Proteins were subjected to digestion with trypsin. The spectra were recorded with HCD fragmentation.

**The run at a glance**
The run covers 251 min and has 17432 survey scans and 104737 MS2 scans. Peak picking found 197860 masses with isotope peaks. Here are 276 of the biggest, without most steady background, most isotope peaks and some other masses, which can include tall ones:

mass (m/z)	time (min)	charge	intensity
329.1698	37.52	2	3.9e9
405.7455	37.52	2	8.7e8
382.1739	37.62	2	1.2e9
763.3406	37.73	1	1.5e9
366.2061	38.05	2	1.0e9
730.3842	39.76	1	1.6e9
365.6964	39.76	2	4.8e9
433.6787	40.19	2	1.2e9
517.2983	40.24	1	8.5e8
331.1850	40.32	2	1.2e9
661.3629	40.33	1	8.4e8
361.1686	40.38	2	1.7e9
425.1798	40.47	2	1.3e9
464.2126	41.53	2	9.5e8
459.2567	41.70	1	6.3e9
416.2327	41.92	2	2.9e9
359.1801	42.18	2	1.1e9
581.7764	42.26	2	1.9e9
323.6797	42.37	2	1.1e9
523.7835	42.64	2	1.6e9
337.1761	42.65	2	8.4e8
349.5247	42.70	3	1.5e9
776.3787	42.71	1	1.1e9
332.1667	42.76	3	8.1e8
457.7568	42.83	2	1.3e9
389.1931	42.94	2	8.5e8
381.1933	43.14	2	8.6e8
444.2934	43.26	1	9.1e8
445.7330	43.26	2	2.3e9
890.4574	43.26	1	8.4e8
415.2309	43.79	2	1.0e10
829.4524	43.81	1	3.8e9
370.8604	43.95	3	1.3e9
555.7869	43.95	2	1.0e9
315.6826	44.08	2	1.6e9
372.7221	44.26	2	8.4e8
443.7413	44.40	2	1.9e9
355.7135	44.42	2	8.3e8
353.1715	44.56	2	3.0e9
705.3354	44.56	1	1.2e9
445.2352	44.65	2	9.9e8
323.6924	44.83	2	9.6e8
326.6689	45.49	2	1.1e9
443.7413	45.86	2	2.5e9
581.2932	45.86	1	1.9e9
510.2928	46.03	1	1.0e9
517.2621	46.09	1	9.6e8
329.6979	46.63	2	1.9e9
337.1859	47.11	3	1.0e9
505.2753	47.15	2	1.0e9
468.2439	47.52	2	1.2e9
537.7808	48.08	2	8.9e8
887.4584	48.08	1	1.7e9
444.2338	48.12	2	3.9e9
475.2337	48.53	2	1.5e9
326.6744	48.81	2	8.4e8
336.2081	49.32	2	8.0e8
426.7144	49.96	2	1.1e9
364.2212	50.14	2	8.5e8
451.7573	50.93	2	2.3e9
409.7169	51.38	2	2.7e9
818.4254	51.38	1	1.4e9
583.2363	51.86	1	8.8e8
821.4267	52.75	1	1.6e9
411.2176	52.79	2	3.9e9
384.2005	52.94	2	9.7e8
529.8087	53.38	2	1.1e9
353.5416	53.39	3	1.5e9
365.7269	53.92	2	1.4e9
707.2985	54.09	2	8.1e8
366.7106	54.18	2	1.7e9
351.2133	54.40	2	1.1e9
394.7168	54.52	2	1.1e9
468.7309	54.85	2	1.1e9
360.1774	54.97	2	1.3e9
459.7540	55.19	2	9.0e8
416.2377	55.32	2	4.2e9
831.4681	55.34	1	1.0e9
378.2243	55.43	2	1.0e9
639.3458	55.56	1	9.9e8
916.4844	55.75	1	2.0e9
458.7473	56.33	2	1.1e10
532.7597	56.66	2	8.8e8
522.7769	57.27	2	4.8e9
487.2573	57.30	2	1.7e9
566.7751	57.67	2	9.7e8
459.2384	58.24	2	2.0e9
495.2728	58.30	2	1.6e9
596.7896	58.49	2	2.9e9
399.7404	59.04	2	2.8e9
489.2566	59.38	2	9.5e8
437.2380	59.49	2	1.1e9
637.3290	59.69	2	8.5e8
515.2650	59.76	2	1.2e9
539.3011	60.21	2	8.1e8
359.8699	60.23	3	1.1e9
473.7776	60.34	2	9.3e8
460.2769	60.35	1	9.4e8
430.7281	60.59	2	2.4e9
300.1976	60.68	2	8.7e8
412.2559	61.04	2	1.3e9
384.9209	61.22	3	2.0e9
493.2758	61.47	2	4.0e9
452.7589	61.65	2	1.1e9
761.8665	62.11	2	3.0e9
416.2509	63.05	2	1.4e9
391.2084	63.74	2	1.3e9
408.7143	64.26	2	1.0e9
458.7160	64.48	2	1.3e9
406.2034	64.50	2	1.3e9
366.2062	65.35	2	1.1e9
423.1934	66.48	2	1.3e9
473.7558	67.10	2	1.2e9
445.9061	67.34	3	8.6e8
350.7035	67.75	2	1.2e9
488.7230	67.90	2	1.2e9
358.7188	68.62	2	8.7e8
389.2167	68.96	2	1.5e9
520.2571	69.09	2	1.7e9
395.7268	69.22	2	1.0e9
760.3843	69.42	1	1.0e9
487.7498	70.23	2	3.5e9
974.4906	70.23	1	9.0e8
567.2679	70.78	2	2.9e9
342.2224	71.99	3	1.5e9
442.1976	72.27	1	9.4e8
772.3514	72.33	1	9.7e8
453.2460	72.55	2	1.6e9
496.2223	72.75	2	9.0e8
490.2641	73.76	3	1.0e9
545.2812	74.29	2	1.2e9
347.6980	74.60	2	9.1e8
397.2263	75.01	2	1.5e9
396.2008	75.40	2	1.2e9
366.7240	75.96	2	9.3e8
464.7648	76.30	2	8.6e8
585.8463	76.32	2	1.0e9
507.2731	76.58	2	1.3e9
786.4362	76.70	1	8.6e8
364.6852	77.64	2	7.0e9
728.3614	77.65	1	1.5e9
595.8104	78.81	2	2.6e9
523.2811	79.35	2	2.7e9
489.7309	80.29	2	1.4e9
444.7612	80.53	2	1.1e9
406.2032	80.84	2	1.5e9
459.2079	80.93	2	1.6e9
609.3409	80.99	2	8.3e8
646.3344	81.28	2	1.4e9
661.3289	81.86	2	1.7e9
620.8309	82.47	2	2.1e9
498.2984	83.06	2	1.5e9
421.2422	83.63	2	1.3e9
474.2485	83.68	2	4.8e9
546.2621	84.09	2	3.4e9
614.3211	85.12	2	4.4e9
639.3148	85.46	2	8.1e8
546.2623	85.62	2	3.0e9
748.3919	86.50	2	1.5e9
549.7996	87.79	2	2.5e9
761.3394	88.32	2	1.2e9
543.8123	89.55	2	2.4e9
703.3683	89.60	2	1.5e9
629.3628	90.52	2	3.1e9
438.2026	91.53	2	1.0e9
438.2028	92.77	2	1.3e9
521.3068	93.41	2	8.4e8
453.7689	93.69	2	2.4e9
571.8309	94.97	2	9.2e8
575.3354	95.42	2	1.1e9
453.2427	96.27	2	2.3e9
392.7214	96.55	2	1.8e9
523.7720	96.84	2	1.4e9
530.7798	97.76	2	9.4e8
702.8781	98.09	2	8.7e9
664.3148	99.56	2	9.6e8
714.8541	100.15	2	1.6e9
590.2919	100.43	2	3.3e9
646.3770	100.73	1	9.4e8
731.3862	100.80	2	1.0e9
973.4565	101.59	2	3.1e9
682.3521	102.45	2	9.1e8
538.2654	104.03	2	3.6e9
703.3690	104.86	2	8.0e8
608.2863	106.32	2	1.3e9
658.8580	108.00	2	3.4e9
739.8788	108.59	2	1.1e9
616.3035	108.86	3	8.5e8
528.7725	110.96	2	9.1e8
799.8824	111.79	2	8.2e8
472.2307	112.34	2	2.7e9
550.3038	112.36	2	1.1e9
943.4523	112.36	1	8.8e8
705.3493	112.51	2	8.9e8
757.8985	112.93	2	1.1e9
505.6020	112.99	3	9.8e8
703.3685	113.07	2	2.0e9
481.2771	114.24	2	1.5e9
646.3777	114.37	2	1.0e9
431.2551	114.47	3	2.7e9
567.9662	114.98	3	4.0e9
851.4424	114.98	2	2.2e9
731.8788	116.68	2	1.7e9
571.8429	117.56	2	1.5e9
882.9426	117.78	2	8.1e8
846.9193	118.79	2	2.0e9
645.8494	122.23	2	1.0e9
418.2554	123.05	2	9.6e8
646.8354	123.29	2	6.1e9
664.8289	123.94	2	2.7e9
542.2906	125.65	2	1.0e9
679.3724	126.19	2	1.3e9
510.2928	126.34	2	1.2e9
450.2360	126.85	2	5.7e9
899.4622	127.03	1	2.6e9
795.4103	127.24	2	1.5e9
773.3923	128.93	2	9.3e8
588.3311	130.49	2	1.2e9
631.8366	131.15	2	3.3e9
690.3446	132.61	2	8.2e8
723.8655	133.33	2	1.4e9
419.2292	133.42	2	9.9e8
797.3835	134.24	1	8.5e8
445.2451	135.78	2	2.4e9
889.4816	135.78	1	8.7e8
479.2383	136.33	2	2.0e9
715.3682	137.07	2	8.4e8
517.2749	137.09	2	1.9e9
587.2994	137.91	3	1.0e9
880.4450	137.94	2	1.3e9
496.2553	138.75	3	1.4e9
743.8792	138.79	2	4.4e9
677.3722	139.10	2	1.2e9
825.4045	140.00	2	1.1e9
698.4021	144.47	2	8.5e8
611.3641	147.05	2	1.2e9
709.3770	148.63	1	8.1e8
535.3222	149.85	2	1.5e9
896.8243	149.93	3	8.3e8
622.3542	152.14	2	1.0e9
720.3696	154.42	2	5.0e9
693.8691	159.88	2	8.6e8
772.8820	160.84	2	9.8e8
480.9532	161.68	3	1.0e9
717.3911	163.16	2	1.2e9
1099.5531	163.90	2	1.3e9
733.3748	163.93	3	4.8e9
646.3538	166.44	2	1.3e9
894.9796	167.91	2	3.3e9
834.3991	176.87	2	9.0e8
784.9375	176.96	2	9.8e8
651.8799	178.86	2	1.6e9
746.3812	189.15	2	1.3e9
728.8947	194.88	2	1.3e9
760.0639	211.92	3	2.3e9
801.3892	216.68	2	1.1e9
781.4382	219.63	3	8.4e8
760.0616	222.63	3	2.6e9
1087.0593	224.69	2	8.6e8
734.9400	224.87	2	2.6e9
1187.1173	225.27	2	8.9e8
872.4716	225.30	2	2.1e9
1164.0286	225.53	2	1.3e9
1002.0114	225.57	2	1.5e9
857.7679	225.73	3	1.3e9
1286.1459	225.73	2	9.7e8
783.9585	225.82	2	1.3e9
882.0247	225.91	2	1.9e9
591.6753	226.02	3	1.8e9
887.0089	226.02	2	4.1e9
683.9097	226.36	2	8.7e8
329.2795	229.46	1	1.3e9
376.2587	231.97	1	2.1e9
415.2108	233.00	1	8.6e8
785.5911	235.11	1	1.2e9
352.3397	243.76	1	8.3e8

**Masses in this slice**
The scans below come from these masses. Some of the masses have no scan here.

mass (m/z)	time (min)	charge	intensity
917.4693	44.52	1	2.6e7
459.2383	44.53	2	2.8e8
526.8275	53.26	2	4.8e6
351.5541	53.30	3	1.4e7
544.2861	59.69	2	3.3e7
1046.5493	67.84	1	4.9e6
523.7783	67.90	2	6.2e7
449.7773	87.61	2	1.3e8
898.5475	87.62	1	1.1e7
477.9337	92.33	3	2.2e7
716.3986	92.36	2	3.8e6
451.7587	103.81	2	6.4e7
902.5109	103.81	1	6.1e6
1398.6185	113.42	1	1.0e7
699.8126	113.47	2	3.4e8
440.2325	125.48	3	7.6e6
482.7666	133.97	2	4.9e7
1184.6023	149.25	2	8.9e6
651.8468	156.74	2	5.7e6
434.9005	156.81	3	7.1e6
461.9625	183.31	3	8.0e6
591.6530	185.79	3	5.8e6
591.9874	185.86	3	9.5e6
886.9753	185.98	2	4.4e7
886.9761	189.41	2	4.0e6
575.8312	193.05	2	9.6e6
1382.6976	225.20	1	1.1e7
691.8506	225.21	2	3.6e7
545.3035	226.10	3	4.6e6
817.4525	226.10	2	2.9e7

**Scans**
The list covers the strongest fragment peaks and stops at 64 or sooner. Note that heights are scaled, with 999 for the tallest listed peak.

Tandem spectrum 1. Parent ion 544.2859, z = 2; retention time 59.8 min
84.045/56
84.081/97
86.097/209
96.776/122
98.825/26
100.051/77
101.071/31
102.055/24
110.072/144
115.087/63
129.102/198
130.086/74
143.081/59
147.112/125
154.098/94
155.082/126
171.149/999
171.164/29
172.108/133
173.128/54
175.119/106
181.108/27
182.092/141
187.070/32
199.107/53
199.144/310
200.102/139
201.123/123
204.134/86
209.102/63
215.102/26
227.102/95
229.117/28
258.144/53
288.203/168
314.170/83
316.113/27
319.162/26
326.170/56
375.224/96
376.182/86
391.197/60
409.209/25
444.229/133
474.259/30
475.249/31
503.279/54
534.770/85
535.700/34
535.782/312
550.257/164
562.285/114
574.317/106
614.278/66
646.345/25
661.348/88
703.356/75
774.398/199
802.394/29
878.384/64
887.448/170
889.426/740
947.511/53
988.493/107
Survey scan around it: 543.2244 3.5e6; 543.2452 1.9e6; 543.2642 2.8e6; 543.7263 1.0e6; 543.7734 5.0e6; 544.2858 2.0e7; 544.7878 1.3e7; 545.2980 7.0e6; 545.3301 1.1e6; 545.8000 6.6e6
Hits:
1) VVDAEAQVEK	very high
Peak assignments: Imm-E-H2O (84.05); Imm-K-NH3 (84.08); Imm-Q (101.07); Imm-E (102.06); y1-H2O (129.10); y1-NH3 (130.09); y1 (147.11); a2 (171.15); internal AQ-CO (172.11); internal DA (187.07); b2 (199.14); internal AQ (200.10); internal VE-CO (201.12); internal VD (215.10); internal VE (229.12); y2-H2O (258.14); b3 (314.17); internal DAE (316.11); y3 (375.22); y4 (503.28); y5 (574.32); y6 (703.36); y7 (774.40); y8 (889.43); y9 (988.49)

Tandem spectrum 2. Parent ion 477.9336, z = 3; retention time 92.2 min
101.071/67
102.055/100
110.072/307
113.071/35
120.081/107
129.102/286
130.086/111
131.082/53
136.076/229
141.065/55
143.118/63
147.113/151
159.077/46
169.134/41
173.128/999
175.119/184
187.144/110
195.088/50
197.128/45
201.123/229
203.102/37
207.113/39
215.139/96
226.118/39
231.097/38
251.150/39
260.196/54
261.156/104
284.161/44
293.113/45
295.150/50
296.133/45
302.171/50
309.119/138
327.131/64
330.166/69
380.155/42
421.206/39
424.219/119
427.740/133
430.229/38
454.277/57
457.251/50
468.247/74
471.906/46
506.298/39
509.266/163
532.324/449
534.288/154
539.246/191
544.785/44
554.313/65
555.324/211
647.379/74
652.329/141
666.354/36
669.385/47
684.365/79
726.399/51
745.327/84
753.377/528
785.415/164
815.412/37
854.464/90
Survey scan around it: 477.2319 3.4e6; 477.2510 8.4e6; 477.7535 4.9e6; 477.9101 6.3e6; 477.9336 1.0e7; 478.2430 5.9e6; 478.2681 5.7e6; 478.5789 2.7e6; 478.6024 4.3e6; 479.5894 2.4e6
Hits:
1) KYELITETGHLK	very high
Peak assignments: Imm-E (102.06); Imm-H (110.07); y1-H2O (129.10); y1-NH3 (130.09); Imm-Y (136.08); y1 (147.11); y2 (260.20); internal TGH (296.13); b3 (421.21); b7-H2O^2 (430.23); y4 (454.28); y9^2 (506.30); b9-H2O^2 (509.27); b4 (534.29); y5 (555.32); b5 (647.38); y6-H2O (666.35); y6 (684.37); y7 (785.42)

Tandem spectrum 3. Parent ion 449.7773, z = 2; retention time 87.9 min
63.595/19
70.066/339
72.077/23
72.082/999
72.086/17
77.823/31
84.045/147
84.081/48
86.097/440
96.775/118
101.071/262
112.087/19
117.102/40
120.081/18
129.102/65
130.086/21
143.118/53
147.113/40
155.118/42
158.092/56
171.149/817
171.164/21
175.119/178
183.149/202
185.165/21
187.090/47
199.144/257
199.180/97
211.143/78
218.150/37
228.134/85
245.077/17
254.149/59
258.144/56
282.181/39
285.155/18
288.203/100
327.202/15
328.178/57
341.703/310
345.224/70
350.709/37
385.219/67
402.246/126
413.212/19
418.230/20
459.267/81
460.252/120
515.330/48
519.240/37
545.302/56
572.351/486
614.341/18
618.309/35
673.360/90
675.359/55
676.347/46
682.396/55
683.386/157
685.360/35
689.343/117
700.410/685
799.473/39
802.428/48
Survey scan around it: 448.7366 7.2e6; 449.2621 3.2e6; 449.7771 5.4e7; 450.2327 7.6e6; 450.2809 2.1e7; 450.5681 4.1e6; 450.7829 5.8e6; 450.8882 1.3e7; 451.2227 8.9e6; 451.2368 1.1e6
Hits:
1) VVQGINLR	very high
Peak assignments: Imm-V (72.08); Imm-Q-NH3 (84.05); Imm-L/I (86.10); Imm-Q (101.07); Imm-R-NH3 (112.09); y1-NH3 (158.09); a2 (171.15); y1 (175.12); b2 (199.14); internal VQ (228.13); internal VQG (285.16); y2 (288.20); b3 (327.20); y6^2 (350.71); y3-NH3 (385.22); y3 (402.25); internal QGIN (413.21); y4 (515.33); y5 (572.35); y6-NH3 (683.39); y6 (700.41); y7 (799.47)

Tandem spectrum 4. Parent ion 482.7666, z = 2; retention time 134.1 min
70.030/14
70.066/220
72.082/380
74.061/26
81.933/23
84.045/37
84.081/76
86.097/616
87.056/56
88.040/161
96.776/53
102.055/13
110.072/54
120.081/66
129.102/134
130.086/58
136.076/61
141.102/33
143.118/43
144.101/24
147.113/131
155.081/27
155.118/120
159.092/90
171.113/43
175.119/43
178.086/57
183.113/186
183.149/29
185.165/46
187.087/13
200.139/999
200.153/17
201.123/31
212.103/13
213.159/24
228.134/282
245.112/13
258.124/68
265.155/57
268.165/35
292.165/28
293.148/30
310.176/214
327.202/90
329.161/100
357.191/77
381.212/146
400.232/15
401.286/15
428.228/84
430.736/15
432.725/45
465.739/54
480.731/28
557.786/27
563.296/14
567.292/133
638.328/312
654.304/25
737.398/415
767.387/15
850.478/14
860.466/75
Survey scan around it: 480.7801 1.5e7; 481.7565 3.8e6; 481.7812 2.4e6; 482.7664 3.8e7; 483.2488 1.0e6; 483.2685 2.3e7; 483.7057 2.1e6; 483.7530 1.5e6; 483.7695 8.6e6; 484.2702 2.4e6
Hits:
1) NLVAWAYK	very high
Peak assignments: Imm-V (72.08); Imm-K-NH3 (84.08); Imm-L/I (86.10); a1 (87.06); y1-H2O (129.10); y1-NH3 (130.09); Imm-Y (136.08); internal VA-CO (143.12); y1 (147.11); Imm-W (159.09); internal VA (171.11); internal LV-CO (185.17); a2 (200.14); internal LV (213.16); b2 (228.13); internal AW (258.12); y2-H2O (292.17); y2-NH3 (293.15); y2 (310.18); b3 (327.20); internal AWA (329.16); internal VAW (357.19); y3 (381.21); internal VAWA (428.23); y4 (567.29); y5 (638.33); y6 (737.40); y7 (850.48)

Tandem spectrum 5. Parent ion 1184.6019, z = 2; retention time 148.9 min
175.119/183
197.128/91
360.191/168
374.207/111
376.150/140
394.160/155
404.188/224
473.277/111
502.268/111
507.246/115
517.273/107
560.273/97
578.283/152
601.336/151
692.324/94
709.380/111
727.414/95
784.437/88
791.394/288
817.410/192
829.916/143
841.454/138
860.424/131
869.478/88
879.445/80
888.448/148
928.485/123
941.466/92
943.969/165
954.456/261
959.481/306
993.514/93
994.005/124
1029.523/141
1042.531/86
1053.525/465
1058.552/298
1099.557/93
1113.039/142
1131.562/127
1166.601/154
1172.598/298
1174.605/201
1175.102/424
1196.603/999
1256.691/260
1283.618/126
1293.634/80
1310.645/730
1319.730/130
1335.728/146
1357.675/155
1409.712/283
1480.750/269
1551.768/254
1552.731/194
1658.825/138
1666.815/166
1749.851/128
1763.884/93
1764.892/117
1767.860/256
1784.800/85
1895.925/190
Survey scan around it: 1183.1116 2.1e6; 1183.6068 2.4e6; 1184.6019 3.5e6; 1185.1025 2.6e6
Hits:
1) VPYIQTDAAVNPGNSGGPLINDR	very high
Peak assignments: y1 (175.12); b2 (197.13); b3 (360.19); internal PYI (374.21); y3 (404.19); b4 (473.28); internal PYIQ (502.27); y4 (517.27); b5 (601.34); y6 (727.41); y7 (784.44); b7 (817.41); y8 (841.45); b8 (888.45); y9 (928.49); b9-H2O (941.47); b9 (959.48); y10 (1042.53); b10 (1058.55); y11 (1099.56); b11 (1172.60); y12 (1196.60); y13-NH3 (1293.63); y13 (1310.65); y14 (1409.71); y15 (1480.75); y17 (1666.82); y18-H2O (1749.85); y18 (1767.86); y19 (1895.93)

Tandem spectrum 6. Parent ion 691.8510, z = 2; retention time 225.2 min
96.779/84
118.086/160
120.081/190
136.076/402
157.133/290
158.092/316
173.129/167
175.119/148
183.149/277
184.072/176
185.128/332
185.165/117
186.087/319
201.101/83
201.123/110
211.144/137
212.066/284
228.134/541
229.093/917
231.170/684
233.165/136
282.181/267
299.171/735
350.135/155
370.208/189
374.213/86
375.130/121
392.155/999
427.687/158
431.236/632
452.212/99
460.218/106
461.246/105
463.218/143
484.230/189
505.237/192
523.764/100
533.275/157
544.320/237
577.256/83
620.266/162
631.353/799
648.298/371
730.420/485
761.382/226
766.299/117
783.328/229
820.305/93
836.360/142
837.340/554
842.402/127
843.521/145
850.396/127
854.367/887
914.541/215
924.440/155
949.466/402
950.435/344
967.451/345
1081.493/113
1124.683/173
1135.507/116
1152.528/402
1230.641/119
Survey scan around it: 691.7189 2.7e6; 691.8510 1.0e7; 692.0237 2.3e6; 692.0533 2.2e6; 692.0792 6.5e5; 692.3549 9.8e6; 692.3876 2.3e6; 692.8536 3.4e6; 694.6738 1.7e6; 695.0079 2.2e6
Hits:
1) NNYLDYAINALV	very high
Peak assignments: y1 (118.09); Imm-Y (136.08); internal AI-CO (157.13); internal NA-CO (158.09); internal AI (185.13); internal NA (186.09); a2 (201.10); b2-NH3 (212.07); internal IN (228.13); b2 (229.09); y2 (231.17); internal AIN (299.17); internal DYA (350.14); internal AINA (370.21); b3-NH3 (375.13); b3 (392.16); internal LDYA (463.22); b4 (505.24); b5 (620.27); b6-NH3 (766.30); b6 (783.33); b7-H2O (836.36); b7-NH3 (837.34); b7 (854.37); b8 (967.45); b9 (1081.49); b10-NH3 (1135.51); b10 (1152.53)

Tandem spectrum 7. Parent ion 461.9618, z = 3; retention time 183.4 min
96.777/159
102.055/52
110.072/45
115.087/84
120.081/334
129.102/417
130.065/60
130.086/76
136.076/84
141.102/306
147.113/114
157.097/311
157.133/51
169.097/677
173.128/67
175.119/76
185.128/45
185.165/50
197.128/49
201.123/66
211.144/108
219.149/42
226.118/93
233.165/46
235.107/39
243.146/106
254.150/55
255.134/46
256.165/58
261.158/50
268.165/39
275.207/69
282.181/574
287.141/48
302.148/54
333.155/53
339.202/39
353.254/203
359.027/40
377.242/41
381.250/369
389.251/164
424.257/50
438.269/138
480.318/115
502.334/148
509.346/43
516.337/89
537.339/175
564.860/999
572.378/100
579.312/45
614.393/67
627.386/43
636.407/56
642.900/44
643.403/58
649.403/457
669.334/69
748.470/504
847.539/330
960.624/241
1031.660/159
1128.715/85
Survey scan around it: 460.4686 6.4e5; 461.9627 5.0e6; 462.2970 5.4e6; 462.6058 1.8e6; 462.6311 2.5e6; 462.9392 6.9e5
Hits:
1) VGVPALVVFLNKK	very high
Peak assignments: Imm-F (120.08); a2 (129.10); y1-NH3 (130.09); internal PA-CO (141.10); y1 (147.11); b2 (157.10); internal AL-CO (157.13); internal PA (169.10); internal AL (185.13); internal VP (197.13); internal FL-CO (233.17); internal NK (243.15); internal GVP (254.15); b3 (256.17); internal FL (261.16); internal VPA (268.17); y2 (275.21); internal PAL (282.18); internal VPAL (381.25); y3 (389.25); b5 (424.26); internal PALVV (480.32); y4 (502.33); a6 (509.35); y9^2 (516.34); b6 (537.34); y10^2 (564.86); y11^2 (614.39); internal PALVVF (627.39); b7 (636.41); y12^2 (642.90); y12^2 isotope (643.40); y5 (649.40); y6 (748.47); y7 (847.54); y8 (960.62); y9 (1031.66); y10 (1128.72)

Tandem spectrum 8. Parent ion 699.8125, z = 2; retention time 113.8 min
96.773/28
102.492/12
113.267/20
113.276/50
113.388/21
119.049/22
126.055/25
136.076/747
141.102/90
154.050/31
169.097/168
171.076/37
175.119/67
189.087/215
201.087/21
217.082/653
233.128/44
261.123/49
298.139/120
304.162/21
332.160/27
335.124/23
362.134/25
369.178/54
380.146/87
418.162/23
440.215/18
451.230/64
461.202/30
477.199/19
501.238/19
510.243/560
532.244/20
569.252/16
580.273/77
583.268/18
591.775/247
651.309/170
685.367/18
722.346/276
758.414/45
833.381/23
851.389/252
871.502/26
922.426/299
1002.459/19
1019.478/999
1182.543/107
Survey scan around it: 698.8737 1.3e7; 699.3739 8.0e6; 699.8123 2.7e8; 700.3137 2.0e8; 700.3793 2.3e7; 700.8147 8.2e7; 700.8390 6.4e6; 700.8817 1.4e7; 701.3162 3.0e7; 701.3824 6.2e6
Hits:
1) SQ[+0.9840]YPAEAAEFER	very high
Peak assignments: Imm-Y (136.08); internal PA-CO (141.10); internal PA (169.10); y1 (175.12); a2 (189.09); internal AE (201.09); b2 (217.08); internal YP-CO (233.13); internal YP (261.12); internal PAE (298.14); y2 (304.16); internal YPA (332.16); b3-H2O (362.13); internal PAEA (369.18); b3 (380.15); internal PAEAA (440.22); y3 (451.23); internal Q[+0.9840]YPA (461.20); b4 (477.20); y9-H2O^2 (501.24); y9^2 (510.24); internal PAEAAE (569.25); y4 (580.27); y10^2 (591.78); y5 (651.31); y6 (722.35); y7-H2O (833.38); y7 (851.39); y8 (922.43); y9-NH3 (1002.46); y9 (1019.48); y10 (1182.54)

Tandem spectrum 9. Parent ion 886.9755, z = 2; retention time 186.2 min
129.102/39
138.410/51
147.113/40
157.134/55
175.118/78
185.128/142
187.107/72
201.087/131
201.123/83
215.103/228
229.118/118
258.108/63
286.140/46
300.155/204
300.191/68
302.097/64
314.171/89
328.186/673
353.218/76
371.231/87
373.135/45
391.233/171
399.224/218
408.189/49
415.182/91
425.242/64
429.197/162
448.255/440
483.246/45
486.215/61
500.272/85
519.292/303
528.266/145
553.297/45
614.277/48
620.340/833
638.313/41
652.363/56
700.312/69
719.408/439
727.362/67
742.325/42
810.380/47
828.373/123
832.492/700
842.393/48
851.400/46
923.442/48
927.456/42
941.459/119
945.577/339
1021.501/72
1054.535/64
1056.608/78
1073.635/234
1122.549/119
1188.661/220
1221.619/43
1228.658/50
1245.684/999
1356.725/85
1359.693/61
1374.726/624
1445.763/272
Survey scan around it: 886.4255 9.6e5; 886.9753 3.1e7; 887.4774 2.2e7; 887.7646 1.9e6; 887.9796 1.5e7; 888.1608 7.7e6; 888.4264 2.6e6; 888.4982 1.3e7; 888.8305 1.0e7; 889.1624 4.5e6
Hits:
1) VDLAEGDQILVTAGPFK	very high
Peak assignments: y1-H2O (129.10); y1 (147.11); internal LA-CO (157.13); internal LA (185.13); a2 (187.11); internal AE (201.09); internal VT (201.12); b2 (215.10); internal DL (229.12); internal AEG (258.11); internal DLA (300.16); a3 (300.19); internal EGD (302.10); internal LAE (314.17); b3 (328.19); a4 (371.23); internal AEGD (373.14); y3 (391.23); b4 (399.22); internal DLAE (429.20); y4 (448.26); a5 (500.27); y5 (519.29); b5 (528.27); y6 (620.34); b7 (700.31); y7 (719.41); b8 (828.37); y8 (832.49); b9-H2O (923.44); b9 (941.46); y9 (945.58); b10 (1054.54); y10-NH3 (1056.61); y10 (1073.64); y11 (1188.66); y12-NH3 (1228.66); y12 (1245.68); y13-H2O (1356.73); y13 (1374.73); y14 (1445.76)

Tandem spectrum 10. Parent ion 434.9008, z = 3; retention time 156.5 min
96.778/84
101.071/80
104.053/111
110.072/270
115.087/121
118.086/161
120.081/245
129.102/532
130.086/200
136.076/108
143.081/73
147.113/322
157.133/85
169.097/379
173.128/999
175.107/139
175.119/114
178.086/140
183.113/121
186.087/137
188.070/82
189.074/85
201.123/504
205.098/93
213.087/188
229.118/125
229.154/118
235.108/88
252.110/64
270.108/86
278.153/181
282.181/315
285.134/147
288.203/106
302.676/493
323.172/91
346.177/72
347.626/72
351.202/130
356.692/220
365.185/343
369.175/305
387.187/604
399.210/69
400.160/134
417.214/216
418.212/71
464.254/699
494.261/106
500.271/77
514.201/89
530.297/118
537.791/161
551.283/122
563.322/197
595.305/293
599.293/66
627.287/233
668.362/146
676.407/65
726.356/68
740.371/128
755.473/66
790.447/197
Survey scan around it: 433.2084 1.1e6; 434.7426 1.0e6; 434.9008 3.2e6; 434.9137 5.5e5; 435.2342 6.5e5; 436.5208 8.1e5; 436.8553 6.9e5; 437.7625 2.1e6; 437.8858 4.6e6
Hits:
1) LDFHNIVVSMK	very high
Peak assignments: Imm-M (104.05); Imm-H (110.07); Imm-F (120.08); y1-H2O (129.10); y1-NH3 (130.09); y1 (147.11); a2 (201.12); b2 (229.12); y2 (278.15); y3 (365.19); internal DFH (400.16); internal VVSM (417.21); internal VVSM isotope (418.21); y4 (464.25); internal DFHN (514.20); y9^2 (537.79); y5 (563.32); y10^2 (595.31); a5 (599.29); b5 (627.29); y6 (676.41); b6 (740.37); y7 (790.45)

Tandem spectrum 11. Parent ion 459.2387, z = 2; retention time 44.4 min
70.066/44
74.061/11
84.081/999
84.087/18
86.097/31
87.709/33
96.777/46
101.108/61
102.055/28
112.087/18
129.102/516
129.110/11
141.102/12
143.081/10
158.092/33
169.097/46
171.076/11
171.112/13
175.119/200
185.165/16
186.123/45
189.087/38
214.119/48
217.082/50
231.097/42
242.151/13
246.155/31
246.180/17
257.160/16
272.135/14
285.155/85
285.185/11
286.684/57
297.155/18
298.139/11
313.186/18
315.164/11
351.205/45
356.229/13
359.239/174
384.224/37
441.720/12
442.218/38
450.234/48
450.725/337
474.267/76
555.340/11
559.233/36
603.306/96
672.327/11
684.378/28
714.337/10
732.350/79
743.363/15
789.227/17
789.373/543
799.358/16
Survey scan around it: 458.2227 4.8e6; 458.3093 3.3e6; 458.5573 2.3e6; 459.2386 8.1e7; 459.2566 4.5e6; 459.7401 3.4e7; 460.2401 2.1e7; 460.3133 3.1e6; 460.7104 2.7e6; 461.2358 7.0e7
Hits:
1) KGEEDLAR	very high
Peak assignments: Imm-K-NH3 (84.08); Imm-L/I (86.10); a1 (101.11); Imm-E (102.06); Imm-R-NH3 (112.09); Imm-R (129.11); y1-NH3 (158.09); b2-NH3 (169.10); y1 (175.12); b2 (186.12); y2 (246.16); b3-H2O (297.16); b3-NH3 (298.14); b3 (315.16); y3 (359.24); prec-H2O^2 (450.23); prec-NH3^2 (450.73); y4 (474.27); b5 (559.23); y5 (603.31); b6 (672.33); y6-H2O (714.34); y6 (732.35); b7 (743.36); y7 (789.37)

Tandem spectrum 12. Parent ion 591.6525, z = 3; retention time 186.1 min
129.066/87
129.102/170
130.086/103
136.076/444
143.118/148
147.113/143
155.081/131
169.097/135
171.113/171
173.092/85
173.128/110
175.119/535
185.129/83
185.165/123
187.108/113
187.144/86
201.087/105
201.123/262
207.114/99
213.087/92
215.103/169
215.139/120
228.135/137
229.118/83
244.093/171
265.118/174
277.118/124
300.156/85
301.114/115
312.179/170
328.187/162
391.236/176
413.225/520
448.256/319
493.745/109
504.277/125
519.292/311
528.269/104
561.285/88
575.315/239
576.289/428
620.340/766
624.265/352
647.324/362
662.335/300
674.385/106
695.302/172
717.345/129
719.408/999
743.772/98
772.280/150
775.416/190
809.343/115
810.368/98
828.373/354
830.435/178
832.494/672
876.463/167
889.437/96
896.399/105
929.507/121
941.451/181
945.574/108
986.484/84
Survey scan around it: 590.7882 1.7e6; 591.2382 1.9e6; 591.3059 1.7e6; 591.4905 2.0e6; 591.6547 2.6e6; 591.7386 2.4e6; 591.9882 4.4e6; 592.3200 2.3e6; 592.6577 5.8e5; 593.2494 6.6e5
The same neutral mass as scan 9, at another charge and at about the same time. The peaks in common include scan 9's y1, y3, y4, y5, y6, y7, y8 and y9.
Hits:
1) VDLAEGDQILVTAGPFK	very high
Peak assignments: y1-H2O (129.10); y1-NH3 (130.09); y1 (147.11); a2 (187.11); b2 (215.10); internal DLA (300.16); internal GDQ (301.11); b3 (328.19); y3 (391.24); y4 (448.26); y5 (519.29); b5 (528.27); y6 (620.34); y7 (719.41); b8-H2O (810.37); b8 (828.37); y8 (832.49); b9 (941.45); y9 (945.57)

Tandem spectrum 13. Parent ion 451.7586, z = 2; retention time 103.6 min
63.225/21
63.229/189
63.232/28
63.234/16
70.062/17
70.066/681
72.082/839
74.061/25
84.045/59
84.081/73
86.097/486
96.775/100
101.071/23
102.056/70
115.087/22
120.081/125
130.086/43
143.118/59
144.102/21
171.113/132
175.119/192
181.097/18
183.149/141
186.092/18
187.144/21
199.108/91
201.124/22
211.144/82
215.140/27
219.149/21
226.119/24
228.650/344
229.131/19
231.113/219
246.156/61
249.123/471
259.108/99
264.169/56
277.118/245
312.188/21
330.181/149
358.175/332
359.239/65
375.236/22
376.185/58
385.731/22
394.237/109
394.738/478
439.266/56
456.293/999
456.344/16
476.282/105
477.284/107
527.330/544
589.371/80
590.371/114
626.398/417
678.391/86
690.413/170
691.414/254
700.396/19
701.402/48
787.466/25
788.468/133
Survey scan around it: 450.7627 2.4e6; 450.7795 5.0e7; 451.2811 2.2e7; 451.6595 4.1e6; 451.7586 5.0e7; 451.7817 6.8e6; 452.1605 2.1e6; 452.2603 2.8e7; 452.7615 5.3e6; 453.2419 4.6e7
Hits:
1) EFVAPLAR	high
Peak assignments: Imm-P (70.07); Imm-V (72.08); Imm-E-H2O (84.05); Imm-L/I (86.10); a1 (102.06); Imm-F (120.08); internal VA-CO (143.12); internal VA (171.11); y1 (175.12); internal PL-CO (183.15); internal PL (211.14); y4^2 (228.65); y2-NH3 (229.13); y2 (246.16); a2 (249.12); b2-H2O (259.11); y5^2 (264.17); b2 (277.12); b3-H2O (358.18); y3 (359.24); b3 (376.19); y4-NH3 (439.27); y4 (456.29); y5 (527.33); y6 (626.40)

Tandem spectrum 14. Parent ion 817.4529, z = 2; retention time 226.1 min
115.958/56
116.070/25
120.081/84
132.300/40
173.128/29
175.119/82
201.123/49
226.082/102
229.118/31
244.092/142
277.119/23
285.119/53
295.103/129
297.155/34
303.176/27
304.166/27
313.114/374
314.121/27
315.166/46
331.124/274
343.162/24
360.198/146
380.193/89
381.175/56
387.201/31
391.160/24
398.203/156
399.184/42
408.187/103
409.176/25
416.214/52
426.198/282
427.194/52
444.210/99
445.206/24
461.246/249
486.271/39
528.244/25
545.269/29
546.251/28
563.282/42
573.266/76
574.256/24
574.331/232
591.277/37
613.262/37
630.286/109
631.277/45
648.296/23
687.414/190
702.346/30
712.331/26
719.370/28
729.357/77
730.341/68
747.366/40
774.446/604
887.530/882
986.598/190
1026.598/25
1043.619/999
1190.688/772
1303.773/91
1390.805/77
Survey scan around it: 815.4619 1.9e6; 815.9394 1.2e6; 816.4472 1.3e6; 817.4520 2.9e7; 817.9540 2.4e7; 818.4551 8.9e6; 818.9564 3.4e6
Hits:
1) ENSLFGVLSLLTGQR	very high
Peak assignments: Imm-F (120.08); internal SL-CO (173.13); y1 (175.12); internal SL (201.12); b2-H2O (226.08); b2 (244.09); internal NSL-H2O (297.16); y2 (303.18); internal FGV (304.17); b3-H2O (313.11); b3-H2O isotope (314.12); internal NSL (315.17); b3 (331.12); y3 (360.20); a4 (416.21); b4-H2O (426.20); b4-H2O isotope (427.19); b4 (444.21); b4 isotope (445.21); y4 (461.25); a5 (563.28); b5-H2O (573.27); b5-NH3 (574.26); y5 (574.33); b5 (591.28); b6-H2O (630.29); b6-NH3 (631.28); b6 (648.30); y6 (687.41); a7 (719.37); b7-H2O (729.36); b7-NH3 (730.34); b7 (747.37); y7 (774.45); y8 (887.53); y9 (986.60); y10-NH3 (1026.60); y10 (1043.62); y11 (1190.69); y12 (1303.77); y13 (1390.81)

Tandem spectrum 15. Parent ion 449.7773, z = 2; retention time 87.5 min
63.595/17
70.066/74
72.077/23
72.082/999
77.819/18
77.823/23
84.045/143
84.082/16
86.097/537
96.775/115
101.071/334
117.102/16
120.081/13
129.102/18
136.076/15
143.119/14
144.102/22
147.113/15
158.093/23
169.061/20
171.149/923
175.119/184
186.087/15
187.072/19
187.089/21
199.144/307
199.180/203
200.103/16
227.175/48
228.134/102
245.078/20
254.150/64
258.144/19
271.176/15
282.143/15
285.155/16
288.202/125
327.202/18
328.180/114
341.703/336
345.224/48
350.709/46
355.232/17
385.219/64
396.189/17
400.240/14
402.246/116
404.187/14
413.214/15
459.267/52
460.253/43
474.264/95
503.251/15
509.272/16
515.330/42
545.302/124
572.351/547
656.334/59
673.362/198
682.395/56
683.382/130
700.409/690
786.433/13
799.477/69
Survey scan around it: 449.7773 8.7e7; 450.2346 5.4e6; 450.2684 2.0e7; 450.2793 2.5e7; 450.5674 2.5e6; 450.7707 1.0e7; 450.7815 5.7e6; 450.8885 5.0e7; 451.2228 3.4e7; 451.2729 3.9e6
Same precursor as scan 3 and at about the same time. The peaks in common include scan 3's y1, y2, y3, y4, y5, y6, y6^2 and y7.
Hits:
1) VVQGINLR	very high
Peak assignments: Imm-V (72.08); Imm-Q-NH3 (84.05); Imm-L/I (86.10); Imm-Q (101.07); y1-NH3 (158.09); a2 (171.15); y1 (175.12); internal QG (186.09); b2 (199.14); internal VQ (228.13); y2-NH3 (271.18); internal VQG (285.16); y2 (288.20); b3 (327.20); y6^2 (350.71); y3-NH3 (385.22); y7^2 (400.24); y3 (402.25); internal QGIN (413.21); y4 (515.33); y5 (572.35); y6-NH3 (683.38); y6 (700.41); y7 (799.48)

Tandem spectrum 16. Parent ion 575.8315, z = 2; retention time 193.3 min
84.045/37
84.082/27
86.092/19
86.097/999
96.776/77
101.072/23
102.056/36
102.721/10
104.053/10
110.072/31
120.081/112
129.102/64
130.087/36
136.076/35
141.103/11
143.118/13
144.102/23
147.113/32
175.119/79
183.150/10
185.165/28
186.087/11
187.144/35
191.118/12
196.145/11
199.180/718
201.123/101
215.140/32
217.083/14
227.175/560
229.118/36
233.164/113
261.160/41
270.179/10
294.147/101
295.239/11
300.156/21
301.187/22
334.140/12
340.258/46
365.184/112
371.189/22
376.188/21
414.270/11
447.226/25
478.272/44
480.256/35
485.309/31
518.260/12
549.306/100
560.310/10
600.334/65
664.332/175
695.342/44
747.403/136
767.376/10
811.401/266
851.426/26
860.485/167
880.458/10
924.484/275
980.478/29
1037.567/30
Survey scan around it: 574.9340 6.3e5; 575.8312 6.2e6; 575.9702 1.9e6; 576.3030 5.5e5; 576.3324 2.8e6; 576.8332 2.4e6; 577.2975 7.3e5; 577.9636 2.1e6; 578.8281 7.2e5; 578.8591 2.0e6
Hits:
1) LLLFDALAM[+15.9949]K	very high
Peak assignments: Imm-K-NH3 (84.08); Imm-L/I (86.10); Imm-M (104.05); Imm-F (120.08); y1-H2O (129.10); y1-NH3 (130.09); y1 (147.11); a2 (199.18); b2 (227.18); internal LF-CO (233.16); internal LF (261.16); y2 (294.15); internal DAL (300.16); y3-CH4SO (301.19); internal FDA (334.14); b3 (340.26); y3 (365.18); internal DALA (371.19); internal LFD (376.19); y4-CH4SO (414.27); internal LFDA (447.23); y4 (478.27); y5-CH4SO (485.31); y5 (549.31); y6-CH4SO (600.33); y6 (664.33); y7-CH4SO (747.40); y7 (811.40); y8-CH4SO (860.49); y8 (924.48); y9 (1037.57)

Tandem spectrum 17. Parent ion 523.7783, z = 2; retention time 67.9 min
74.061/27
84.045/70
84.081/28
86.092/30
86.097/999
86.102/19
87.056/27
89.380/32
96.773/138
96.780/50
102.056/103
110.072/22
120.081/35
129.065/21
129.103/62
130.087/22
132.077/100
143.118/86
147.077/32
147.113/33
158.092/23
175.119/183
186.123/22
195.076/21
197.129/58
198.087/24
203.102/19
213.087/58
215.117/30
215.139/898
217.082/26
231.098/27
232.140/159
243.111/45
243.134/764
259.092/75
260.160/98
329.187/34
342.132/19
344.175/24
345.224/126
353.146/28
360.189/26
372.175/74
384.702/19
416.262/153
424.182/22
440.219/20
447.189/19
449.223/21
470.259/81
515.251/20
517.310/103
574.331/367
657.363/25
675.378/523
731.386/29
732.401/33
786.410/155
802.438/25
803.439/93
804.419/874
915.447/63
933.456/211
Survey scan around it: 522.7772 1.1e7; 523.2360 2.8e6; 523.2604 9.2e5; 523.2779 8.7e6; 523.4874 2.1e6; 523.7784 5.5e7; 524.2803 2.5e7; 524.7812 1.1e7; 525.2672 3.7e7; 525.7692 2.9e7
Hits:
1) IEETGTALGR	very high
Peak assignments: Imm-T (74.06); Imm-E-H2O (84.05); Imm-L/I (86.10); Imm-E (102.06); y1-NH3 (158.09); y1 (175.12); internal ET-CO (203.10); internal ET-H2O (213.09); a2 (215.14); internal ET (231.10); y2 (232.14); b2 (243.13); internal EE (259.09); y7-H2O^2 (329.19); y3 (345.22); b3 (372.18); y4 (416.26); y5 (517.31); y6 (574.33); y7-H2O (657.36); y7 (675.38); y8-H2O (786.41); y8 (804.42); y9-H2O (915.45); y9 (933.46)

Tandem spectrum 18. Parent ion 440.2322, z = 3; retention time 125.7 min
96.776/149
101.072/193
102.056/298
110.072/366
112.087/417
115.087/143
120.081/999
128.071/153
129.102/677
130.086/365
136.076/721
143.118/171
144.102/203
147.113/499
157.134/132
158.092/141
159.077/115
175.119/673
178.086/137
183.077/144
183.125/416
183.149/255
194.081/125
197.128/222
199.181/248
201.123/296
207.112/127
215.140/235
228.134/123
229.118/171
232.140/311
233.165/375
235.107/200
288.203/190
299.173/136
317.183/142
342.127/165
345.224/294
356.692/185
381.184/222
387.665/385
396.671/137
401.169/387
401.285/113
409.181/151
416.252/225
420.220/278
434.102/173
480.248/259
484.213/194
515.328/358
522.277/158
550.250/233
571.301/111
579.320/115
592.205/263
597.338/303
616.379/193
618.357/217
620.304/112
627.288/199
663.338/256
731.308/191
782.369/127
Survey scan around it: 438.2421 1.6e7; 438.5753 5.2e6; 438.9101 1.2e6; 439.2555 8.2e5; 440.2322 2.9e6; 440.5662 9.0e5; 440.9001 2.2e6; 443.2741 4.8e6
Relative to scan 10, this peptide measures about 15.99 Da heavier. The peaks in common include that scan's b2, b5 and y1. Shifted by that mass: scan 10's y3 to 381.18, y4 to 480.25, y5 to 579.32.
Hits:
1) LDFHNIVVSM[+15.9949]K	very high
Peak assignments: Imm-H (110.07); Imm-F (120.08); y1-H2O (129.10); y1-NH3 (130.09); y1 (147.11); a2 (201.12); b2 (229.12); y3-CH4SO (317.18); y3 (381.18); y4-CH4SO (416.25); b7^2 (420.22); y4 (480.25); y5 (579.32); b5 (627.29)

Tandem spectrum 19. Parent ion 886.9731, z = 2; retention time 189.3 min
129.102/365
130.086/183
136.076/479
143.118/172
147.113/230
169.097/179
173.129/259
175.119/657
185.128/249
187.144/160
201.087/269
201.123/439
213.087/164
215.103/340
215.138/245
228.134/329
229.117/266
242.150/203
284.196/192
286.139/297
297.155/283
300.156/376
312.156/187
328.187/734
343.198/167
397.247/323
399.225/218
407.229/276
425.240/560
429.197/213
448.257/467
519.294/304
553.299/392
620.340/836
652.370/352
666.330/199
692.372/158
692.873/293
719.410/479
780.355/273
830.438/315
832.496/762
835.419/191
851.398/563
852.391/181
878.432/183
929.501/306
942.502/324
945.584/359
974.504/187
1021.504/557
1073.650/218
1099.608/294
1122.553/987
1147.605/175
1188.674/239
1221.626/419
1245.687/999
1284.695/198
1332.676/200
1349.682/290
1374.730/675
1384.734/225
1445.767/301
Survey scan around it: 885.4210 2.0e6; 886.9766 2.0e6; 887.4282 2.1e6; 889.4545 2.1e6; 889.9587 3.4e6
The same neutral mass as scan 12, at another charge, but 3 min later. The peaks in common include scan 12's b3, y1, y4, y5, y6, y7, y8 and y9.
Hits:
1) VDLAEGDQILVTAGPFK	very high
Peak assignments: y1-H2O (129.10); y1-NH3 (130.09); y1 (147.11); b2 (215.10); internal DLA (300.16); b3 (328.19); b4 (399.23); internal DLAE (429.20); y4 (448.26); y5 (519.29); y6 (620.34); y7 (719.41); y8 (832.50); y9 (945.58); y11 (1188.67); y12 (1245.69); y13 (1374.73); y14 (1445.77)

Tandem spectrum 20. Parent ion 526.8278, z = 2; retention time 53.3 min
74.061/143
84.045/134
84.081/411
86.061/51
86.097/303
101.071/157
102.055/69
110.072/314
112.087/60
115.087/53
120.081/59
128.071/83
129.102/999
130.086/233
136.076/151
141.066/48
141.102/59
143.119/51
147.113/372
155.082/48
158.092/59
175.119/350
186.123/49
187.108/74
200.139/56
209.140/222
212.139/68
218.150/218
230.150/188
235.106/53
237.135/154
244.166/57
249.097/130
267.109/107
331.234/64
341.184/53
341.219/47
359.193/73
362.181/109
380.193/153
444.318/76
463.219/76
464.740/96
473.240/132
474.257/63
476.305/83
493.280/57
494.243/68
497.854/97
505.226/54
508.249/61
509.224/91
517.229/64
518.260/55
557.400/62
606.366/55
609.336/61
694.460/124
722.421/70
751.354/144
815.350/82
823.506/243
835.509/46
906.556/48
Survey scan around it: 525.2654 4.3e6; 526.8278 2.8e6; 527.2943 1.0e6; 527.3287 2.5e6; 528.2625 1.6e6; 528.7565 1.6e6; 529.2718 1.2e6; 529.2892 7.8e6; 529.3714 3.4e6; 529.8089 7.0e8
Hits:
1) TKEHILLAK	very high
Peak assignments: a1 (74.06); Imm-E-H2O (84.05); Imm-K-NH3 (84.08); Imm-L/I (86.10); Imm-E (102.06); Imm-H (110.07); y1-H2O (129.10); y1-NH3 (130.09); y1 (147.11); y2-H2O (200.14); b2-H2O (212.14); y2 (218.15); b2 (230.15); y3 (331.23); b3-H2O (341.18); b3 (359.19); internal EHI-H2O (362.18); internal EHI (380.19); y4 (444.32); y8^2 (476.31); internal EHIL (493.28); y5 (557.40); b5 (609.34); y6 (694.46); b6 (722.42); y7 (823.51); b7 (835.51)

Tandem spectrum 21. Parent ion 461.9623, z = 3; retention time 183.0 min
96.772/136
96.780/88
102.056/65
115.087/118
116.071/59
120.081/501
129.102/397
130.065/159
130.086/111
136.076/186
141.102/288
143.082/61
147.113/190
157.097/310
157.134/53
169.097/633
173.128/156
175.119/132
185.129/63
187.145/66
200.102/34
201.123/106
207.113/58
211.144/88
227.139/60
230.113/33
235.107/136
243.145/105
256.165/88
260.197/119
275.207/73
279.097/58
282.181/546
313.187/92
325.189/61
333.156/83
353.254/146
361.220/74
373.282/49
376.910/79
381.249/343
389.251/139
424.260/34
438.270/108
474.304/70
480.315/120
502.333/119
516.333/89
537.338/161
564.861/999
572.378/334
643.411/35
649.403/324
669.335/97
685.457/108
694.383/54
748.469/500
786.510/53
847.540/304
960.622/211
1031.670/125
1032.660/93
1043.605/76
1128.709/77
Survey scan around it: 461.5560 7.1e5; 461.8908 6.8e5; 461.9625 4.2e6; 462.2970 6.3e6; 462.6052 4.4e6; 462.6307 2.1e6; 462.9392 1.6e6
Same precursor as scan 7 and at about the same time. Shared peaks include scan 7's y5, y6, y7, y8, y9, y9^2, y10 and y10^2.
Hits:
1) VGVPALVVFLNKK	very high
Peak assignments: Imm-F (120.08); a2 (129.10); y1-NH3 (130.09); internal PA-CO (141.10); y1 (147.11); b2 (157.10); internal AL-CO (157.13); internal PA (169.10); internal AL (185.13); internal NK (243.15); b3 (256.17); y2 (275.21); internal PAL (282.18); internal GVPA (325.19); y10^3 (376.91); internal VPAL (381.25); y3 (389.25); b5 (424.26); internal PALVV (480.32); y4 (502.33); y9^2 (516.33); b6 (537.34); y10^2 (564.86); y5 (649.40); y6 (748.47); y7 (847.54); y8 (960.62); y9 (1031.67); y9 isotope (1032.66); y10 (1128.71)

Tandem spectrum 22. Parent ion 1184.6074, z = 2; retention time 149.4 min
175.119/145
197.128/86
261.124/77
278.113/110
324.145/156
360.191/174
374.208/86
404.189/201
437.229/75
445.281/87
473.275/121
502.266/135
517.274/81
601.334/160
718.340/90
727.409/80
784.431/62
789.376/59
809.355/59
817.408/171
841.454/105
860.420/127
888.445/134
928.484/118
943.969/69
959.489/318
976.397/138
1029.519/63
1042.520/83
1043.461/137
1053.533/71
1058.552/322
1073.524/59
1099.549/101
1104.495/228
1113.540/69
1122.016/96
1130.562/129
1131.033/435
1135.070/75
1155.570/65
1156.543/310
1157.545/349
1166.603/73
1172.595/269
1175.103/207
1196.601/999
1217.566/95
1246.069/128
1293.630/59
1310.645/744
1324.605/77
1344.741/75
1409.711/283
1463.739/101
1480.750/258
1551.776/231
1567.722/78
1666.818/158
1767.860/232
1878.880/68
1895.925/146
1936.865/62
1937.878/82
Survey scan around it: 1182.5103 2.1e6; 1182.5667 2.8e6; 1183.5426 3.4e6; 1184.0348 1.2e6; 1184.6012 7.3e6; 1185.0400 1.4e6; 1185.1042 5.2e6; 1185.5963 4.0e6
The same precursor as scan 5. The peaks in common include that scan's y11, y12, y13, y14, y15, y17, y18 and y19.
Hits:
1) VPYIQTDAAVNPGNSGGPLINDR	high
Peak assignments: y1 (175.12); b2 (197.13); internal PY (261.12); b3 (360.19); internal PYI (374.21); y3 (404.19); a4 (445.28); b4 (473.28); internal PYIQ (502.27); y4 (517.27); b5 (601.33); internal PYIQTD (718.34); y6 (727.41); y7 (784.43); b7 (817.41); y8 (841.45); b8 (888.45); y9 (928.48); b9 (959.49); y10 (1042.52); b10 (1058.55); y11 (1099.55); y22^2 (1135.07); b11-NH3 (1155.57); b11 (1172.60); y12 (1196.60); y13 (1310.65); y14 (1409.71); y15 (1480.75); y16 (1551.78); y17 (1666.82); y18 (1767.86); y19-NH3 (1878.88); y19 (1895.93)

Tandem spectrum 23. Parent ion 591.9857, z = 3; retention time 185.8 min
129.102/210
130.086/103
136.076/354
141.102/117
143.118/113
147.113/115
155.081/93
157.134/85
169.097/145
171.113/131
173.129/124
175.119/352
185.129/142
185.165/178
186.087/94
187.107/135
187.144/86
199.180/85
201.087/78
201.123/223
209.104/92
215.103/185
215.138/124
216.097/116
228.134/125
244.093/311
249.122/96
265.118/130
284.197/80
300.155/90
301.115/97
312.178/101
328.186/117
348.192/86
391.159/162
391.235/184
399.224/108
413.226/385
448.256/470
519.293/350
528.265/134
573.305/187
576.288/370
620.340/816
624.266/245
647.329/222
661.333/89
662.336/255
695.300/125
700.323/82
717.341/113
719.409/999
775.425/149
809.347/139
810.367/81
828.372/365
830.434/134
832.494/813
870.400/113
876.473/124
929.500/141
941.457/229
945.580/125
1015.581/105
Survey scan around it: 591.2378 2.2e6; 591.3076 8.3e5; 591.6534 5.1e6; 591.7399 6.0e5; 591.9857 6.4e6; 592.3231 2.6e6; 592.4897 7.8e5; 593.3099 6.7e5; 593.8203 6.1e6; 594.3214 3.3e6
Hits:
1) VDLAEGDQILVTAGPFK picked at isotope +1	very high
Peak assignments: y1-H2O (129.10); y1-NH3 (130.09); y1 (147.11); internal GP (155.08); internal LA-CO (157.13); internal VT-CO (173.13); internal LA (185.13); a2 (187.11); internal AE (201.09); internal VT (201.12); b2 (215.10); internal DQ-CO (216.10); internal DQ (244.09); internal DLA (300.16); internal GDQ (301.12); b3 (328.19); y3 (391.24); b4 (399.22); y4 (448.26); y5 (519.29); b5 (528.27); y6 (620.34); y7 (719.41); b8-H2O (810.37); b8 (828.37); y8 (832.49); b9 (941.46); y9 (945.58)

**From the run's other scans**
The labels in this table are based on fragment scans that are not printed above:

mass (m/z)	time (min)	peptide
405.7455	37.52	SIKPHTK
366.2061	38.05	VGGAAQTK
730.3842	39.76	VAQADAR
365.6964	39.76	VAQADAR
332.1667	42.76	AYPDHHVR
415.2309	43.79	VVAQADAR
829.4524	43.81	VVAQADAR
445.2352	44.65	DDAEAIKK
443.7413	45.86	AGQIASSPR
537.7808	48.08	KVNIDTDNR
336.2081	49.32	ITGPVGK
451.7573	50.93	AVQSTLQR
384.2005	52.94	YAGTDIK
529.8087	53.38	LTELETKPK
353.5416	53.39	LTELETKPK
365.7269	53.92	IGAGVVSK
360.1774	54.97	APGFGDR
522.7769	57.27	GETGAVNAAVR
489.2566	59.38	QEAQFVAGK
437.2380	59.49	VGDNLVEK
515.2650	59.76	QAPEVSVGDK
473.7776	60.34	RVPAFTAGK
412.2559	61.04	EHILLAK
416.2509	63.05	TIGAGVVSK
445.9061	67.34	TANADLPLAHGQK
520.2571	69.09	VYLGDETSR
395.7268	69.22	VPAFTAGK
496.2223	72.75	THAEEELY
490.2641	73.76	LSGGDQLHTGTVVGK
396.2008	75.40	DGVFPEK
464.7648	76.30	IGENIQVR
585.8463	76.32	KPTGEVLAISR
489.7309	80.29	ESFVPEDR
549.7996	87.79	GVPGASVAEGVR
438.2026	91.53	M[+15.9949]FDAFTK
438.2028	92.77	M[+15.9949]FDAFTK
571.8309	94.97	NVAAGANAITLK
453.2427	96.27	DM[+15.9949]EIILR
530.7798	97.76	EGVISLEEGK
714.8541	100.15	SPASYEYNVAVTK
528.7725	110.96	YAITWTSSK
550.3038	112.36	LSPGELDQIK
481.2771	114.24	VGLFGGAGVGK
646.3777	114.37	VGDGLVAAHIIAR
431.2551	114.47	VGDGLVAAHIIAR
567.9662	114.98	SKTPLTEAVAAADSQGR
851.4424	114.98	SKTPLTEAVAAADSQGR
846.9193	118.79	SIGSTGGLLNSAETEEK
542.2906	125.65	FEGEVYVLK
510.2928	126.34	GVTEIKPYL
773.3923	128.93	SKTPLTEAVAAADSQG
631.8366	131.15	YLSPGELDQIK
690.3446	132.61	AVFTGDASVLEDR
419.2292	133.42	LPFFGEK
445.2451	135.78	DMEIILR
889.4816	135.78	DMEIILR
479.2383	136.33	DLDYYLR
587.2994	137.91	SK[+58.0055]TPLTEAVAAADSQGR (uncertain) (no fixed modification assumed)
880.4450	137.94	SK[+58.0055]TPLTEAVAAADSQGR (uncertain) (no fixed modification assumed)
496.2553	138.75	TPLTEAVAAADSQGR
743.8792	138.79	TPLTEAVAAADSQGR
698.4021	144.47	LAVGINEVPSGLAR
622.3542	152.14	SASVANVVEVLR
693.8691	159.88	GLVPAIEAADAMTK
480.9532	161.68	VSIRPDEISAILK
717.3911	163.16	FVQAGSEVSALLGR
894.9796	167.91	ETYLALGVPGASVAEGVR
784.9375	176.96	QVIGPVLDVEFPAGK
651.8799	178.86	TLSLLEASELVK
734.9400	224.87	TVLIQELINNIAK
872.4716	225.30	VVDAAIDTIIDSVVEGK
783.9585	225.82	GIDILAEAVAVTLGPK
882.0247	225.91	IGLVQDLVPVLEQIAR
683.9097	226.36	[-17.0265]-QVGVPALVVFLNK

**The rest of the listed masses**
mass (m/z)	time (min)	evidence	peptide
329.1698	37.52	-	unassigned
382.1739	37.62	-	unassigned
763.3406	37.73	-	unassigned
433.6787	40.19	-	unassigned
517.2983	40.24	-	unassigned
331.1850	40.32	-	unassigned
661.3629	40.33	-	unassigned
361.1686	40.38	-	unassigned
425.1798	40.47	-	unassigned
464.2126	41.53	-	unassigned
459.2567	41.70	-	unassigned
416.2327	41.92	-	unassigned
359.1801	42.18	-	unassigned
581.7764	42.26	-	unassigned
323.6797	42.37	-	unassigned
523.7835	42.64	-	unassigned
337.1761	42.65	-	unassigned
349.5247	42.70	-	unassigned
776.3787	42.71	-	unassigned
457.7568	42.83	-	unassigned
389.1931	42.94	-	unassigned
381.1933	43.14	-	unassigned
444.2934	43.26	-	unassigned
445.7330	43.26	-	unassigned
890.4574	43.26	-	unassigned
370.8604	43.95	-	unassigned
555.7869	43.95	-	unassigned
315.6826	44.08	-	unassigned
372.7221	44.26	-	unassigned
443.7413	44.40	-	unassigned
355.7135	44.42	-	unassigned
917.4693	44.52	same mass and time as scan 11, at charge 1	KGEEDLAR
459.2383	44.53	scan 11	KGEEDLAR
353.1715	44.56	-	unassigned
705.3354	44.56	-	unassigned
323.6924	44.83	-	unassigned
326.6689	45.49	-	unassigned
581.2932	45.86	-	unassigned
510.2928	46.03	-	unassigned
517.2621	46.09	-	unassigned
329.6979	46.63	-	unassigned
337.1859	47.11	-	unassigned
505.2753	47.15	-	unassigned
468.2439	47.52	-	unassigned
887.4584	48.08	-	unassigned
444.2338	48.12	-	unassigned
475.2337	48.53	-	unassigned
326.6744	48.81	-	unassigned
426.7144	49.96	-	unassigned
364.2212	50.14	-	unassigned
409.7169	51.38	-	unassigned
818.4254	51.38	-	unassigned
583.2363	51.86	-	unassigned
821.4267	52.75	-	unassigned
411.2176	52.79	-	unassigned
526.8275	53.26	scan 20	TKEHILLAK
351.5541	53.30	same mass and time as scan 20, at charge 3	TKEHILLAK
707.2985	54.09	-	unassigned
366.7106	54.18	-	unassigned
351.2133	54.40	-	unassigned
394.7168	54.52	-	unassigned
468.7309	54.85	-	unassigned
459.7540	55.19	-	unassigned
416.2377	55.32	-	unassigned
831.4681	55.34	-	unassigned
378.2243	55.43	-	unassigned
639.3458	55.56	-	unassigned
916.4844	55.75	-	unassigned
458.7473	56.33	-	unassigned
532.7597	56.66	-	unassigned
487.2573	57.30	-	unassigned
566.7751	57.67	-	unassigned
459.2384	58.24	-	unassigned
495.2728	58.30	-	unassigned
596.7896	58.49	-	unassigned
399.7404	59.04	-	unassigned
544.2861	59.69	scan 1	VVDAEAQVEK
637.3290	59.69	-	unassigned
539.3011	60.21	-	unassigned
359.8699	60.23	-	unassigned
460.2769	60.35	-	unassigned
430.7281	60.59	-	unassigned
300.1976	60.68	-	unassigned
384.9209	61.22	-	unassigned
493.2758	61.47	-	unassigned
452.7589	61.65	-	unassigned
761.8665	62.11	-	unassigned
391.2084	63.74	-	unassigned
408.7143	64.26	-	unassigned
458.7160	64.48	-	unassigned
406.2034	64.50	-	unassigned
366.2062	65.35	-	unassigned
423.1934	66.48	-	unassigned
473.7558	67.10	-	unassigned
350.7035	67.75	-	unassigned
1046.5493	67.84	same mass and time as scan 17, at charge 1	IEETGTALGR
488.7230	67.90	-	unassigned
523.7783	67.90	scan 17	IEETGTALGR
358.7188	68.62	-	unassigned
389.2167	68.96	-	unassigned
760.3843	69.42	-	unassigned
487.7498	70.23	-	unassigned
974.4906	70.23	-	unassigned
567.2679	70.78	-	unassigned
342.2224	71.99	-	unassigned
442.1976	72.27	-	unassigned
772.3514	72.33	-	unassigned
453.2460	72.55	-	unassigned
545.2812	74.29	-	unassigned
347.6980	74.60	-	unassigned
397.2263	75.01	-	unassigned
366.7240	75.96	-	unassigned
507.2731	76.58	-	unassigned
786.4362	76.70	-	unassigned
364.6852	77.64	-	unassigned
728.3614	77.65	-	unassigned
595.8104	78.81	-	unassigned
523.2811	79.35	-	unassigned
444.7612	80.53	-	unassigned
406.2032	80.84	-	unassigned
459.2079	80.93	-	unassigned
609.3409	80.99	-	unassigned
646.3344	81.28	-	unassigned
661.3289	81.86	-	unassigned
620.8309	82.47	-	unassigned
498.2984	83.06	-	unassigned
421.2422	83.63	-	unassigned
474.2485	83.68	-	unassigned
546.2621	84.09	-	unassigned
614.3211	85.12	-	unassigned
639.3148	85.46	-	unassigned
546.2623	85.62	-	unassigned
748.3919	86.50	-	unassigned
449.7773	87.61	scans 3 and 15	VVQGINLR
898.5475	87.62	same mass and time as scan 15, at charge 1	VVQGINLR
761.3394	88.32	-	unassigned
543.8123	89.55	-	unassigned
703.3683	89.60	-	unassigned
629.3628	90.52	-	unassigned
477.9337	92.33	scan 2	KYELITETGHLK
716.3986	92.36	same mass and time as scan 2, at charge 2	KYELITETGHLK
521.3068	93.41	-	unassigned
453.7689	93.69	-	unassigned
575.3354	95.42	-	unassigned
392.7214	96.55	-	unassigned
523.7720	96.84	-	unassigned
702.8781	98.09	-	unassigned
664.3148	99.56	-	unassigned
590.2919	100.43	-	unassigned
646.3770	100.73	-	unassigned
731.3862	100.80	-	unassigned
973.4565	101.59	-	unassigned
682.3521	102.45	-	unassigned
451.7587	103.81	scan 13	EFVAPLAR
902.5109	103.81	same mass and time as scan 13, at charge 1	EFVAPLAR
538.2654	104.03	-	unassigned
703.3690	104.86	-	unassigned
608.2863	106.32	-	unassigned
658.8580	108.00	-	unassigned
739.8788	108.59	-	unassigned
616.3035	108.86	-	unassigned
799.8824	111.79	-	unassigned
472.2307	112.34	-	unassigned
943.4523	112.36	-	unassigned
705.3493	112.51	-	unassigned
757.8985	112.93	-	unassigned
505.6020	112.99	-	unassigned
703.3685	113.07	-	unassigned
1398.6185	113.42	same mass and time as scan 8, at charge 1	SQ[+0.9840]YPAEAAEFER
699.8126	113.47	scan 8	SQ[+0.9840]YPAEAAEFER
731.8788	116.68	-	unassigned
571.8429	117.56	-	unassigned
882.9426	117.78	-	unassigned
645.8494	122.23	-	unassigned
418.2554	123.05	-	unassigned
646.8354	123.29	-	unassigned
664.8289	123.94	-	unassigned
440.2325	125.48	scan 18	LDFHNIVVSM[+15.9949]K
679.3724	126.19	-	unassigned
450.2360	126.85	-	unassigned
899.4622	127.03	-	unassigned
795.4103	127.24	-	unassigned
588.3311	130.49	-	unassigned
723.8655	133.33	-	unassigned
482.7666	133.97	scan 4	NLVAWAYK
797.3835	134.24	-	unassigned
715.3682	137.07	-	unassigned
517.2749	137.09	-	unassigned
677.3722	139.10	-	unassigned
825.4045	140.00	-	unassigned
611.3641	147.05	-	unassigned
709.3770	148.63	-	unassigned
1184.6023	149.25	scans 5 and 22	VPYIQTDAAVNPGNSGGPLINDR
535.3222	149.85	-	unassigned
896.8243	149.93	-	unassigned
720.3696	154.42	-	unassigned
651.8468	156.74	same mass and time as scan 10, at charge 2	LDFHNIVVSMK
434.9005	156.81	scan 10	LDFHNIVVSMK
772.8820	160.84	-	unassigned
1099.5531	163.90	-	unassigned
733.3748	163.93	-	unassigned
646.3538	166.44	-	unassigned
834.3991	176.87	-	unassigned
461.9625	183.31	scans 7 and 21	VGVPALVVFLNKK
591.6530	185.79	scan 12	VDLAEGDQILVTAGPFK
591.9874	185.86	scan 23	VDLAEGDQILVTAGPFK picked at isotope +1
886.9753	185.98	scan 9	VDLAEGDQILVTAGPFK
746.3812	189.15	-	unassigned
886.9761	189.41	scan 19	VDLAEGDQILVTAGPFK
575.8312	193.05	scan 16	LLLFDALAM[+15.9949]K
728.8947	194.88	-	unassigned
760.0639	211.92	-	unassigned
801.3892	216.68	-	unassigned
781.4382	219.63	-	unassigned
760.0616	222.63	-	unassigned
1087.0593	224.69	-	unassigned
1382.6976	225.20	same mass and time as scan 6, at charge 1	NNYLDYAINALV
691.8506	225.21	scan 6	NNYLDYAINALV
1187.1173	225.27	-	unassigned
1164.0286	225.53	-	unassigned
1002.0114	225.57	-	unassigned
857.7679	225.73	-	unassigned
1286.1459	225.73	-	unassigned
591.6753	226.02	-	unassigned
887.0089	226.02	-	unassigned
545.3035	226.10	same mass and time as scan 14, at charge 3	ENSLFGVLSLLTGQR
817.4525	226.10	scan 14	ENSLFGVLSLLTGQR
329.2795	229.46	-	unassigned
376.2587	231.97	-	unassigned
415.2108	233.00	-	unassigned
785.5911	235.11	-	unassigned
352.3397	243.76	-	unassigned